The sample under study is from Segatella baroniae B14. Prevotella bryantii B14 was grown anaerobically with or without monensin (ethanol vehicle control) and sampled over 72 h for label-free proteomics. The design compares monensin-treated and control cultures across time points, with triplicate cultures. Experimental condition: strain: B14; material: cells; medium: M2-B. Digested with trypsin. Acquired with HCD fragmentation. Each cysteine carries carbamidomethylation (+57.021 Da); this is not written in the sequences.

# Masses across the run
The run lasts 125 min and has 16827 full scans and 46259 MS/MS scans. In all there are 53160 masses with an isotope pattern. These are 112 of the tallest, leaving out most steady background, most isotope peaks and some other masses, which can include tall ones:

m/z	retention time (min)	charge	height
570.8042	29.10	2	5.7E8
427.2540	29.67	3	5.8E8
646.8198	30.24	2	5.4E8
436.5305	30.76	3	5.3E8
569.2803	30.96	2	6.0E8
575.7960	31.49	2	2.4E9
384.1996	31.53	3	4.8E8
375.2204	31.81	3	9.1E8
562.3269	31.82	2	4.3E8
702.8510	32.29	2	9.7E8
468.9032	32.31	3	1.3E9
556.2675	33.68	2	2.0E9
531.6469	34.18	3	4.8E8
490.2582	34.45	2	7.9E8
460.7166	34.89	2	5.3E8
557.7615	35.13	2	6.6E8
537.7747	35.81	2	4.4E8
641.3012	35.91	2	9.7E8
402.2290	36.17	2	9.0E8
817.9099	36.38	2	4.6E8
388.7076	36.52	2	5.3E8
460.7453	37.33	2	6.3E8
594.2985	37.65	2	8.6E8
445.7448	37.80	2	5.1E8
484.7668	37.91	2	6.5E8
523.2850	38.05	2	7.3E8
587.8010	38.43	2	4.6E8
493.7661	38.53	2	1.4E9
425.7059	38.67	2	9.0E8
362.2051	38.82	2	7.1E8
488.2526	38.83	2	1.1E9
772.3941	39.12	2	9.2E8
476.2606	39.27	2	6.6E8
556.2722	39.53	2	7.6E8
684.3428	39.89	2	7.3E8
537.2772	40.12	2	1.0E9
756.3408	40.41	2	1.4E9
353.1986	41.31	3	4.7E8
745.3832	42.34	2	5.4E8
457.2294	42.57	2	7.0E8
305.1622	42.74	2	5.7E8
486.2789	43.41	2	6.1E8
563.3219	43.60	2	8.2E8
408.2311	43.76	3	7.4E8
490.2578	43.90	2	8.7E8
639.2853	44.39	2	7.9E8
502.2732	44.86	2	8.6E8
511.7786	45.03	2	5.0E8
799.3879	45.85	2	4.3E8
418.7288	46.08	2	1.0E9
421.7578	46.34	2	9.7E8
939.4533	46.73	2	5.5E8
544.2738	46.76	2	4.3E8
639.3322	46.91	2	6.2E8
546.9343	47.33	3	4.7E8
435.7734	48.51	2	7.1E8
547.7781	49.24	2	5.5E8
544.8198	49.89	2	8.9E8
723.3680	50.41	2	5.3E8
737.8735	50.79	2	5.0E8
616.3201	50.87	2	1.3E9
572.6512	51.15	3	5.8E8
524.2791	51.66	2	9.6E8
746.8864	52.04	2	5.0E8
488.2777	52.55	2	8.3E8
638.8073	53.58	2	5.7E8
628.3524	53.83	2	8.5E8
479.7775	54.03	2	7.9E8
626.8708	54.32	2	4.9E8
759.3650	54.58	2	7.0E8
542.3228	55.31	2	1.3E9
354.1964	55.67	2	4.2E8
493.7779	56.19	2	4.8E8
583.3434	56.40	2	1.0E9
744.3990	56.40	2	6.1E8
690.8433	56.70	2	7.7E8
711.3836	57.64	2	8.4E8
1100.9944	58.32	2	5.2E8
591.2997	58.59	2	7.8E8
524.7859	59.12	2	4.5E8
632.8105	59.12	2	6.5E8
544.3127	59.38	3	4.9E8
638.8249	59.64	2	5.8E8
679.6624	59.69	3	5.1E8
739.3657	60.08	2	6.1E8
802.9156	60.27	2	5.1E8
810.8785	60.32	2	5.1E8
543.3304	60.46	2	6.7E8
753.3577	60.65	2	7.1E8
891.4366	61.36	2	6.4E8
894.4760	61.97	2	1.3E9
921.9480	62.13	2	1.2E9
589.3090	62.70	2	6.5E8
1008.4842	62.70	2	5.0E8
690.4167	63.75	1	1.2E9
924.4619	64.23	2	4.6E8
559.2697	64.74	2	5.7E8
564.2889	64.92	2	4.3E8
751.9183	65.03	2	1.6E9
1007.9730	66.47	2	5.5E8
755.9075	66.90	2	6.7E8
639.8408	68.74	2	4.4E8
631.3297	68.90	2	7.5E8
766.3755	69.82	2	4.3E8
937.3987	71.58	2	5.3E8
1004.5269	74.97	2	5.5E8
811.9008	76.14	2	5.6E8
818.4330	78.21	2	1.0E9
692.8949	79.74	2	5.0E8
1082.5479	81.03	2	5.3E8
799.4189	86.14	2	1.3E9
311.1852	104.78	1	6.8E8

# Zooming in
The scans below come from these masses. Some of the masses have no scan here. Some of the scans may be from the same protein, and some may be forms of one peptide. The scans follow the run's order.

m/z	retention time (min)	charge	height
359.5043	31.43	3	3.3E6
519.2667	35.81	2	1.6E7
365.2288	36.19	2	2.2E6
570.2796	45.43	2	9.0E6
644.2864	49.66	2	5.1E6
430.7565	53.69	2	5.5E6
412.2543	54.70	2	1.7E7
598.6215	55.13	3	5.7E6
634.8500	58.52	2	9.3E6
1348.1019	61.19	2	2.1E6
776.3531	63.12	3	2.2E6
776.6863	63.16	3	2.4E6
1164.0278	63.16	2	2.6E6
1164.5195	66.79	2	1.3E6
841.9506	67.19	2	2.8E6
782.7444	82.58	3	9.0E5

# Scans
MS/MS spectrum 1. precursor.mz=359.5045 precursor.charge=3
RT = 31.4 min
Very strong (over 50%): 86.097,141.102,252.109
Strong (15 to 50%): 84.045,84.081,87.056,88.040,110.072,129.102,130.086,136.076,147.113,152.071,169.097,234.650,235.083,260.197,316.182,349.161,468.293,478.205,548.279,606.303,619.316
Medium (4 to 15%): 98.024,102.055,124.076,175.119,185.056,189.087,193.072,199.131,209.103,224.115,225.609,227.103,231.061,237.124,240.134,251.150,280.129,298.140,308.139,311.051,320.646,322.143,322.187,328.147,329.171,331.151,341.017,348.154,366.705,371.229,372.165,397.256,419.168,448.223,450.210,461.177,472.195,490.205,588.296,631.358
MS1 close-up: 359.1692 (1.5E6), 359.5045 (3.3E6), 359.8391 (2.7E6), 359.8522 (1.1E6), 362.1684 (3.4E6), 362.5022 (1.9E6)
Identified fragments: immonium L/I at 86.10 | y1 at 147.11 | a1 at 87.06 | immonium Y at 136.08 | immonium D at 88.04 | y2 at 260.20 | immonium K-NH3 at 84.08 | y4 at 468.29 | immonium H at 110.07 | y1-H2O at 129.10 | y4^2 at 234.65 | y5^2 at 316.18 | y1-NH3 at 130.09 | y5 at 631.36 | y3 at 397.26 | YAH internal at 372.17 | AHL internal at 322.19 | y6^2 at 366.71 | y3^2 at 199.13
Shortlist:
* NDDTYAHLK [99%]

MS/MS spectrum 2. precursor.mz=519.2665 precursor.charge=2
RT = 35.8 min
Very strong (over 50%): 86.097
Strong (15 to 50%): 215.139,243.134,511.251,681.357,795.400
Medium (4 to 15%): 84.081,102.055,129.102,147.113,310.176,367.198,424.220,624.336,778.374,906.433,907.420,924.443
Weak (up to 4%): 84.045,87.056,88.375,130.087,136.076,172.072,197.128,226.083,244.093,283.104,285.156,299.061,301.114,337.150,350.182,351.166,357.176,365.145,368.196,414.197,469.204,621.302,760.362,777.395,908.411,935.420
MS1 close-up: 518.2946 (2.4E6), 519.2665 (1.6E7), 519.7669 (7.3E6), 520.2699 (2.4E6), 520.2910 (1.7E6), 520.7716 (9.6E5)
Identified fragments: immonium L/I at 86.10 | a2 at 215.14 | y8 at 795.40 | y5 at 511.25 | b2 at 243.13 | y7 at 681.36 | y9 at 924.44 | y4 at 424.22 | y8-NH3 at 778.37 | y1-H2O at 129.10 | y9-NH3 at 907.42 | y1 at 147.11 | y6 at 624.34 | immonium E at 102.06 | y3 at 367.20 | immonium K-NH3 at 84.08 | y2 at 310.18 | y9-H2O at 906.43 | immonium Y at 136.08 | NGI internal at 285.16 | NG internal at 172.07 | EN-H2O internal at 226.08 | y1-NH3 at 130.09 | immonium N at 87.06 | immonium E-H2O at 84.05 | ENG internal at 301.11 | b4 at 414.20 | y8-H2O at 777.40 | SGGY internal at 365.15 | ENG-H2O internal at 283.10 | EN internal at 244.09 | b3 at 357.18
Shortlist:
* IENGISGGYK [99%]

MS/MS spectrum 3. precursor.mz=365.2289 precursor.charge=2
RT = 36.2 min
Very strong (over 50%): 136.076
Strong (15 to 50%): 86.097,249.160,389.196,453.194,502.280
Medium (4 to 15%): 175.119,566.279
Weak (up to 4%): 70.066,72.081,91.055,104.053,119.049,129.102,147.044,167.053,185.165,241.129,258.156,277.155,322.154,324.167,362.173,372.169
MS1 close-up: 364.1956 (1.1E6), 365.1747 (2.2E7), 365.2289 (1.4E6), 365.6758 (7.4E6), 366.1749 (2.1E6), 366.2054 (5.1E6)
Identified fragments: immonium L/I at 86.10 | y1-H2O at 129.10
Shortlist:
* IDLGIAK [35%]
* none of these [65%]

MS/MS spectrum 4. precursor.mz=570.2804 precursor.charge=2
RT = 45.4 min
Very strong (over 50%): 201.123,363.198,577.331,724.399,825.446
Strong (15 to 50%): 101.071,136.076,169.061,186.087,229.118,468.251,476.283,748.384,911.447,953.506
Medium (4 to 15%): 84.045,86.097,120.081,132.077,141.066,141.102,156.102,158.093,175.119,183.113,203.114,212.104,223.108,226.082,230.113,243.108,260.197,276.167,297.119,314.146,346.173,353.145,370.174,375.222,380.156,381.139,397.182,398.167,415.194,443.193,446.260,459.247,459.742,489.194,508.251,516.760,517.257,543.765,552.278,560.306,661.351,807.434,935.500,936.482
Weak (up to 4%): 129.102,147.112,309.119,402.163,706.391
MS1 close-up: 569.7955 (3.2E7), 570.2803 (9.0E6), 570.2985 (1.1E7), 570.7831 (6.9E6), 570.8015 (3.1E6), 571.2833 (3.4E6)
Identified fragments: a2 at 201.12 | immonium Y at 136.08 | y8 at 911.45 | y7 at 748.38 | b2 at 229.12 | y6 at 661.35 | immonium L/I at 86.10 | y2 at 260.20 | y5 at 560.31 | y3 at 375.22 | y4 at 446.26 | y1-H2O at 129.10 | y1 at 147.11 | TNAD internal at 402.16
Shortlist:
* DIYSTNADLK [99%]
Apparently also in the isolation window: ANQTFTISTR, charge 2, m/z 569.80; its peaks: y1 at 175.12 | b2 at 186.09 | y2 at 276.17 | b3 at 314.15 | y3 at 363.20 | b4 at 415.19 | y4 at 476.28 | y5 at 577.33 | y6 at 724.40 | y7 at 825.45 | y8 at 953.51

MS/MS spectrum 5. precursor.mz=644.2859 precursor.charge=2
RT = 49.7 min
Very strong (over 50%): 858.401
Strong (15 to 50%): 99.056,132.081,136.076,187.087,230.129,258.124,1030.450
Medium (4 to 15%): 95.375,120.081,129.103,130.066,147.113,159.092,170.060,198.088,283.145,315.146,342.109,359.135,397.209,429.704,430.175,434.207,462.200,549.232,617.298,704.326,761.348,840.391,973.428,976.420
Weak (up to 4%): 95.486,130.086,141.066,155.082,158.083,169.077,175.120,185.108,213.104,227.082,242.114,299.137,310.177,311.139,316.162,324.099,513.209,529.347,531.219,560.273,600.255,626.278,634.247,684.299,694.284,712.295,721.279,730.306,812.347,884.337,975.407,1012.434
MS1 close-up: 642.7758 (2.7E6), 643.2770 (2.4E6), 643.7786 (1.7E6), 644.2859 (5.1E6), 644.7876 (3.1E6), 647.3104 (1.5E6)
Identified fragments: y8 at 858.40 | b2 at 258.12 | a2 at 230.13 | y10 at 1030.45 | immonium Y at 136.08 | immonium W at 159.09 | y8^2 at 429.70 | y3 at 397.21 | y7 at 761.35 | WGD internal at 359.14 | y8-H2O at 840.39 | y5 at 617.30 | b4 at 430.18 | PGSGYS internal at 549.23 | y1 at 147.11 | y9 at 973.43 | y6 at 704.33 | b3 at 315.15 | y1-H2O at 129.10 | PGSGY internal at 462.20 | y4 at 560.27 | y2 at 310.18 | y1-NH3 at 130.09 | PGS internal at 242.11 | PGSG internal at 299.14 | PG internal at 155.08 | y10-H2O at 1012.43
Shortlist:
* AWGDPGSGYSYK [99%]

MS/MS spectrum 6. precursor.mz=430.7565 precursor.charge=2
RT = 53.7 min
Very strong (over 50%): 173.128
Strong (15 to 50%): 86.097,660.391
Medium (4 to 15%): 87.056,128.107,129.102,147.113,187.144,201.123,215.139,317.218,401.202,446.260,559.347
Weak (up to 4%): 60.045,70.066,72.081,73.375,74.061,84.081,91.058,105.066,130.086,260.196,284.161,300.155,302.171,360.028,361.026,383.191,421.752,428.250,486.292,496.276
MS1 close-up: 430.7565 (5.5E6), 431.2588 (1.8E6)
Identified fragments: a2 at 173.13 | y6 at 660.39 | immonium L/I at 86.10 | b2 at 201.12 | y4 at 446.26 | y3 at 317.22 | IT-CO internal at 187.14 | y1 at 147.11 | y1-H2O at 129.10 | TIEG internal at 401.20 | y5 at 559.35 | IT internal at 215.14 | y4-H2O at 428.25 | a1 at 60.05 | immonium K-NH3 at 84.08 | y1-NH3 at 130.09 | y2 at 260.20 | precursor-H2O^2 at 421.75 | IEG internal at 300.16 | immonium T at 74.06 | b3 at 302.17 | b3-H2O at 284.16
Shortlist:
* SITIEGLK [99%]

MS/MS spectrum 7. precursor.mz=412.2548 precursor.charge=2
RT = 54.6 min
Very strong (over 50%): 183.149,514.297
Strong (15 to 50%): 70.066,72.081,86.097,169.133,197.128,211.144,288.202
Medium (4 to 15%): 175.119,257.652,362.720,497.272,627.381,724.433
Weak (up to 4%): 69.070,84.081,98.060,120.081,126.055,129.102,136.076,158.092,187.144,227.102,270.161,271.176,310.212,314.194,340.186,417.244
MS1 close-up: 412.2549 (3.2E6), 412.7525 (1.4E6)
Identified fragments: y4 at 514.30 | PI-CO internal at 183.15 | immonium P at 70.07 | immonium V at 72.08 | b2 at 197.13 | PI internal at 211.14 | immonium L/I at 86.10 | y2 at 288.20 | a2 at 169.13 | y4^2 at 257.65 | y6 at 724.43 | y5 at 627.38 | y1 at 175.12 | y6^2 at 362.72 | y4-NH3 at 497.27 | PE internal at 227.10 | b3 at 310.21 | y3 at 417.24 | y2-NH3 at 271.18 | IPE internal at 340.19 | y1-NH3 at 158.09 | y5^2 at 314.19
Shortlist:
* VPIPELR [99%]

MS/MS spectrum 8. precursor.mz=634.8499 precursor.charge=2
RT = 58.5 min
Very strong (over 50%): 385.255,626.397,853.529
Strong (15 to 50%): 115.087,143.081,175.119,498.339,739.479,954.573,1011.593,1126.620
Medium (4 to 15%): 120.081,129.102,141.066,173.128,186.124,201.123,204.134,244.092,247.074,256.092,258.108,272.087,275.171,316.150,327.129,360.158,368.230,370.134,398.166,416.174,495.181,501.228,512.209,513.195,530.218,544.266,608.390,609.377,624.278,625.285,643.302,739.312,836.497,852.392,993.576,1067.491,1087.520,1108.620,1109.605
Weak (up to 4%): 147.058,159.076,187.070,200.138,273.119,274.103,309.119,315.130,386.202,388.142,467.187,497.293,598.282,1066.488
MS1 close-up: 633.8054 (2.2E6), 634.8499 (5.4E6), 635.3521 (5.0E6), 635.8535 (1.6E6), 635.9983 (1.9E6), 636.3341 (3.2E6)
Identified fragments: y5 at 626.40 | y3 at 385.26 | y7 at 853.53 | y4 at 498.34 | y6 at 739.48 | y10 at 1126.62 | y9 at 1011.59 | a2 at 115.09 | b2 at 143.08 | y8 at 954.57 | y1 at 175.12 | b3 at 258.11 | y3-NH3 at 368.23 | y5-NH3 at 609.38 | DGT-H2O internal at 256.09 | b6-NH3 at 513.20 | GT-H2O internal at 141.07 | b6-H2O at 512.21 | b5-H2O at 398.17 | b7 at 643.30 | y7-NH3 at 836.50 | b5 at 416.17 | y9-H2O at 993.58 | b6 at 530.22 | ADG internal at 244.09 | b4 at 315.13 | GT internal at 159.08 | GTN internal at 273.12 | y9-H2O^2 at 497.29 | DGT internal at 274.10 | AD internal at 187.07 | GTNI internal at 386.20
Shortlist:
* AADGTNIQLPLR [99%]

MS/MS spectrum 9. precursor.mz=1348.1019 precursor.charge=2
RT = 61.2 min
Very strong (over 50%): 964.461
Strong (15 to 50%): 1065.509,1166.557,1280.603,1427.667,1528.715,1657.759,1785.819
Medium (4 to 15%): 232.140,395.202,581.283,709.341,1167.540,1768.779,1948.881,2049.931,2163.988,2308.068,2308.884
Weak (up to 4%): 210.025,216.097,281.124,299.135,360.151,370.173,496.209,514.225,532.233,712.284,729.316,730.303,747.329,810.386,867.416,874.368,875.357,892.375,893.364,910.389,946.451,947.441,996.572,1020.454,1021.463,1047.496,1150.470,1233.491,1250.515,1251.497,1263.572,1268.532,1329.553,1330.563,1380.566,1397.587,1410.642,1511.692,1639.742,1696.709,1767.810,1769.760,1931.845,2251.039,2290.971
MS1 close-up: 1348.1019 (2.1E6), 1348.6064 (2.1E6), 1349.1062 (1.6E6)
Identified fragments: y8 at 964.46 | y11 at 1280.60 | y9 at 1065.51 | y13 at 1528.72 | y14 at 1657.76 | y15 at 1785.82 | y12 at 1427.67 | y10 at 1166.56 | y16 at 1948.88 | y4 at 581.28 | y17 at 2049.93 | y3 at 395.20 | y2 at 232.14 | y5 at 709.34 | y15-NH3 at 1768.78 | y18 at 2163.99 | b2 at 216.10 | y7 at 867.42 | b3-H2O at 299.14 | y8-NH3 at 947.44 | y14-H2O at 1639.74 | y6 at 810.39 | b4-H2O at 370.17 | b8 at 747.33 | y15-H2O at 1767.81 | b8-H2O at 729.32 | b8-NH3 at 730.30 | y11-NH3 at 1263.57 | b9-H2O at 892.38 | b6-H2O at 514.23 | b11-NH3 at 1150.47 | y13-NH3 at 1511.69 | b9-NH3 at 893.36 | y8-H2O at 946.45 | b6 at 532.23 | b9 at 910.39 | y12-NH3 at 1410.64 | b13-H2O at 1397.59 | y9-H2O at 1047.50 | y16-NH3 at 1931.85 | b12 at 1268.53 | GSNT internal at 360.15
Shortlist:
* NTTAGSNTYQETFNTTPGTQWYGR [99%]

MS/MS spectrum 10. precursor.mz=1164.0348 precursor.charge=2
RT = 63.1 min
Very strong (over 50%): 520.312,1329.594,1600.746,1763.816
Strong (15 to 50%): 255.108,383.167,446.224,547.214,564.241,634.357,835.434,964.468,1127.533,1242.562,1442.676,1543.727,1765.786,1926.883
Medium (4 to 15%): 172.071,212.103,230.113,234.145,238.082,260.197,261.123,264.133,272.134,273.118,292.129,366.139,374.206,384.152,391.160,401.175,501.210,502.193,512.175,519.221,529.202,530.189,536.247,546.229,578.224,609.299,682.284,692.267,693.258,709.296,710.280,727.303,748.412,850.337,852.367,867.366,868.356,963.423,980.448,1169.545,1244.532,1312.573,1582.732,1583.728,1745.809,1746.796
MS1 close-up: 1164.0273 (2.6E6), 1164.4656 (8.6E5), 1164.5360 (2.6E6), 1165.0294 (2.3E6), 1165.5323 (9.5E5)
Identified fragments: y11 at 1329.59 | y14 at 1600.75 | y15 at 1763.82 | y4 at 520.31 | b3-H2O at 255.11 | y12 at 1442.68 | y9 at 1127.53 | y7 at 835.43 | y16 at 1926.88 | y10 at 1242.56 | y13 at 1543.73 | b4-H2O at 383.17 | b5 at 564.24 | y8 at 964.47 | b5-NH3 at 547.21 | y5 at 634.36 | y14-NH3 at 1583.73 | b3 at 273.12 | y14-H2O at 1582.73 | b4-NH3 at 384.15 | b4 at 401.18 | b5-H2O at 546.23 | b6-NH3 at 710.28 | b8-H2O at 867.37 | PY internal at 261.12 | y15-NH3 at 1746.80 | TQ internal at 230.11 | y11-NH3 at 1312.57 | y2 at 260.20 | b6-H2O at 709.30 | y15-H2O at 1745.81 | b2 at 172.07 | b9-H2O at 980.45 | QY internal at 292.13 | b6 at 727.30 | PYI internal at 374.21 | NP internal at 212.10 | QY-CO internal at 264.13 | a5 at 536.25
Shortlist:
* NGTQYYGTISDYESNNPYIK [90%]
Apparently also in the isolation window: FQDAEDECYGFINEYPDSK, charge 2, m/z 1163.97; its peaks: y2 at 234.15 | b3 at 391.16 | y4 at 446.22 | y7 at 852.37 | y10 at 1169.55

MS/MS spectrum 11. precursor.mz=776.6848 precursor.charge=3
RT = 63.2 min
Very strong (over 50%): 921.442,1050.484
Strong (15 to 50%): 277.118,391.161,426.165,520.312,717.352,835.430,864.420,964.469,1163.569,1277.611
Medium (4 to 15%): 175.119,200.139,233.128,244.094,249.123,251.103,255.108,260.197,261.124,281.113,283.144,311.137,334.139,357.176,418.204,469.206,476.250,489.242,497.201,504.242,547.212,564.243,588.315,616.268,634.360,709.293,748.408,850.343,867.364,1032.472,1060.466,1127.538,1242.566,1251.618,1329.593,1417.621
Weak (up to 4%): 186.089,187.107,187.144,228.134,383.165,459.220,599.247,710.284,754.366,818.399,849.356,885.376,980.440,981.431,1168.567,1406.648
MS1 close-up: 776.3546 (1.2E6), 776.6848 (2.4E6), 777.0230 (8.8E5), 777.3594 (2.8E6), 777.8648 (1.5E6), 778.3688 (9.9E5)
Identified fragments: y7 at 835.43 | y4 at 520.31 | y8 at 964.47 | y11 at 1329.59 | y9 at 1127.54 | b8-H2O at 867.36 | y2 at 260.20 | y10 at 1242.57 | y6 at 748.41 | b5 at 564.24 | b3-H2O at 255.11 | y5 at 634.36 | b5-NH3 at 547.21 | b6-H2O at 709.29 | b6-NH3 at 710.28 | b9-H2O at 980.44 | b8 at 885.38 | y7-NH3 at 818.40 | b9-NH3 at 981.43 | b4-H2O at 383.17
Shortlist:
* NGTQYYGTISDYESNNPYIK picked at isotope +1 [99%]

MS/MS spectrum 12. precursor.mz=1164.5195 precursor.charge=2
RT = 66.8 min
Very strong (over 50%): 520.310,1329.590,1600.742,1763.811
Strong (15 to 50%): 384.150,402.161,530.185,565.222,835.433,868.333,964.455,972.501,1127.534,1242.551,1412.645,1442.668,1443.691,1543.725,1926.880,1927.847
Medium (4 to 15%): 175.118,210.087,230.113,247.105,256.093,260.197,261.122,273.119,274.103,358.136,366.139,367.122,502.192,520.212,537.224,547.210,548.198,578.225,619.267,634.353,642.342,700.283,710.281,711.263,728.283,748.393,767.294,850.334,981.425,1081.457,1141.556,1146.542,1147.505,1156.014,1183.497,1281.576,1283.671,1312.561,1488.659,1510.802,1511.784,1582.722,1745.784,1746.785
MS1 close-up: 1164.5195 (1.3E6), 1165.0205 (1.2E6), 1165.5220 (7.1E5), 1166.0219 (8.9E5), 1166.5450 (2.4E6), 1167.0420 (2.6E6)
Relative to scan 10, the neutral mass is about 0.97 Da heavier. The peaks in common include that scan's y9, y10, y11, y12, y13, y14, y15 and y16. Moved by the same mass: that scan's b5 to 565.22, b6 to 728.28.
Identified fragments: y14 at 1600.74 | y11 at 1329.59 | y15 at 1763.81 | y4 at 520.31 | y12 at 1442.67 | y9 at 1127.53 | b5 at 565.22 | y16 at 1926.88 | y7 at 835.43 | y10 at 1242.55 | b4-H2O at 384.15 | y13 at 1543.73 | b8-H2O at 868.33 | y8 at 964.46 | b4 at 402.16 | b5-H2O at 547.21 | b3-H2O at 256.09 | b6 at 728.28 | b5-NH3 at 548.20 | y5 at 634.35 | b9-H2O at 981.43 | y14-H2O at 1582.72 | b6-H2O at 710.28 | TQ internal at 230.11 | PY internal at 261.12 | y2 at 260.20 | y15-NH3 at 1746.79 | b11-H2O at 1183.50 | y11-NH3 at 1312.56 | y6 at 748.39 | y15-H2O at 1745.78 | b6-NH3 at 711.26 | a5 at 537.22 | b7-H2O at 767.29 | precursor-NH3^2 at 1156.01 | b3 at 274.10
Shortlist:
* N(+0.98)GTQYYGTISDYESNNPYIK [98%]

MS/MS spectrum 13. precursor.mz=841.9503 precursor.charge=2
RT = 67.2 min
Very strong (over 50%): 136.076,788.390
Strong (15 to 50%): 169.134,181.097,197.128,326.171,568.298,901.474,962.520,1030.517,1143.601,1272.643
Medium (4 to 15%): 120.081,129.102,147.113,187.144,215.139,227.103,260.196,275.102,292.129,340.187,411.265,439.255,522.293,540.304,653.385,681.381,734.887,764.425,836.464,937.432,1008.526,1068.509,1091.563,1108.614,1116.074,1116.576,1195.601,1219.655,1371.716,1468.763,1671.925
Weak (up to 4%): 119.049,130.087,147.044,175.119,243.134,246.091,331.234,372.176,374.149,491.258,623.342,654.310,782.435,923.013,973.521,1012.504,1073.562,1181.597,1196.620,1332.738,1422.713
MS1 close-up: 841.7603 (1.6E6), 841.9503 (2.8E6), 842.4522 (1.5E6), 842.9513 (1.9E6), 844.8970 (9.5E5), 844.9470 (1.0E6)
Identified fragments: y7 at 788.39 | y9 at 1030.52 | PVE internal at 326.17 | y11 at 1272.64 | y8 at 901.47 | PVEIE internal at 568.30 | y10 at 1143.60 | b2-H2O at 197.13 | LPVE internal at 439.26 | PVEIEI internal at 681.38 | a2 at 187.14 | y13 at 1468.76 | y13^2 at 734.89 | EIP internal at 340.19 | b2 at 215.14 | b5 at 540.30 | y12 at 1371.72 | b5-H2O at 522.29 | b4 at 411.27 | b7-H2O at 764.43 | b6 at 653.39 | y4 at 491.26 | EI internal at 243.13 | y9-H2O at 1012.50 | y1 at 175.12 | EIE internal at 372.18 | b7 at 782.44
Shortlist:
* TLPVEIEIPAEQTSR [99%]
Apparently also in the isolation window: YQGNDTTAPELIKEPLEYEAIK, charge 3, m/z 841.43; its peaks: y1 at 147.11 | y2 at 260.20 | b2 at 292.13 | y3 at 331.23 | y5 at 623.34 | y8 at 962.52 | y9 at 1091.56 | y10 at 1219.66 | y11 at 1332.74 | y14 at 1671.93

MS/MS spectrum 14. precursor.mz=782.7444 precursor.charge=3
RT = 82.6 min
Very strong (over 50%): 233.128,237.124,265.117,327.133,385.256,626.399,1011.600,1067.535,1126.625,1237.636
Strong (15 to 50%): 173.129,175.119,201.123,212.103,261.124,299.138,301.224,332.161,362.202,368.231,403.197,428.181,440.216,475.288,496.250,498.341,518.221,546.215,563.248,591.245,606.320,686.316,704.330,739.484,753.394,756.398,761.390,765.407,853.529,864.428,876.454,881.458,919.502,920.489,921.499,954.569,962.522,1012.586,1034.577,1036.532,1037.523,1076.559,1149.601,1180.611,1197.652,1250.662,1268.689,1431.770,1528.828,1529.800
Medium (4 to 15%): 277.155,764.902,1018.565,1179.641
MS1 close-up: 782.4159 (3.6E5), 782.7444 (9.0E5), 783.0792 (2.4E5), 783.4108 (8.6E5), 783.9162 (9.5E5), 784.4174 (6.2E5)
Identified fragments: y3 at 385.26 | y5 at 626.40 | a2 at 237.12 | y9 at 1011.60 | YY internal at 327.13 | y10 at 1126.63 | PY-CO internal at 233.13 | b2 at 265.12 | y12 at 1268.69 | y4 at 498.34 | b3 at 428.18 | y7 at 853.53 | y11 at 1197.65 | YY-CO internal at 299.14 | y14 at 1528.83 | PY internal at 261.12 | y6 at 739.48 | PYA internal at 332.16 | PYAAD internal at 518.22 | YYI internal at 440.22 | b4 at 591.25 | y11-NH3 at 1180.61 | b5 at 704.33 | b5-H2O at 686.32 | y1 at 175.12 | y8 at 954.57 | a4 at 563.25 | y14^2 isotope at 765.41 | y14-NH3^2 at 756.40 | y12-H2O at 1250.66 | PYAA internal at 403.20 | y3-NH3 at 368.23 | y13 at 1431.77 | YI internal at 277.16 | y14^2 at 764.90 | y11-H2O at 1179.64
Shortlist:
* TYYYIIPYAADGTNIQLPLR picked at isotope +1 [99%]

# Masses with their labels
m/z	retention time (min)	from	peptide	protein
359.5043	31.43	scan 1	NDDTYAHLK	Putative lipoprotein (D8DTR2)
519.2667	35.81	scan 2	IENGISGGYK	Putative lipoprotein (D8DTR2)
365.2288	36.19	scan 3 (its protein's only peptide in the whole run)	IDLGIAK (only a guess)	Nitroreductase family protein (D8DXA6), if the peptide is right (rests on one peptide)
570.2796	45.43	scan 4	DIYSTNADLK	Putative lipoprotein (D8DTR2)
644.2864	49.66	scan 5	AWGDPGSGYSYK	Putative lipoprotein (D8DTR2)
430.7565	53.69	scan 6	SITIEGLK	Putative lipoprotein (D8DTR2)
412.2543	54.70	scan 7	VPIPELR	Putative lipoprotein (D8DTR2)
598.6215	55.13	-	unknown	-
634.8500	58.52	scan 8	AADGTNIQLPLR	Putative lipoprotein (D8DTR2)
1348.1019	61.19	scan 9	NTTAGSNTYQETFNTTPGTQWYGR	Putative lipoprotein (D8DTR2)
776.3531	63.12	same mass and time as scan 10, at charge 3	NGTQYYGTISDYESNNPYIK	Putative lipoprotein (D8DTR2)
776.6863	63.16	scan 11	NGTQYYGTISDYESNNPYIK picked at isotope +1	Putative lipoprotein (D8DTR2)
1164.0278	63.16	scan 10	NGTQYYGTISDYESNNPYIK	Putative lipoprotein (D8DTR2)
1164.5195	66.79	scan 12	N(+0.98)GTQYYGTISDYESNNPYIK	Putative lipoprotein (D8DTR2)
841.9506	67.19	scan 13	TLPVEIEIPAEQTSR	Putative lipoprotein (D8DTR2)
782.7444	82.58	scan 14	TYYYIIPYAADGTNIQLPLR picked at isotope +1	Putative lipoprotein (D8DTR2)

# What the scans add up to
- Scans 1, 2, 4, 5, 6, 7, 8, 9, 10, 11, 12, 13 and 14: 11 peptides of Putative lipoprotein (PBR_1496, D8DTR2, Segatella baroniae). These scans cover residues 34-60, 113-119, 156-194, 222-229 and 241-294 of its 326 residues.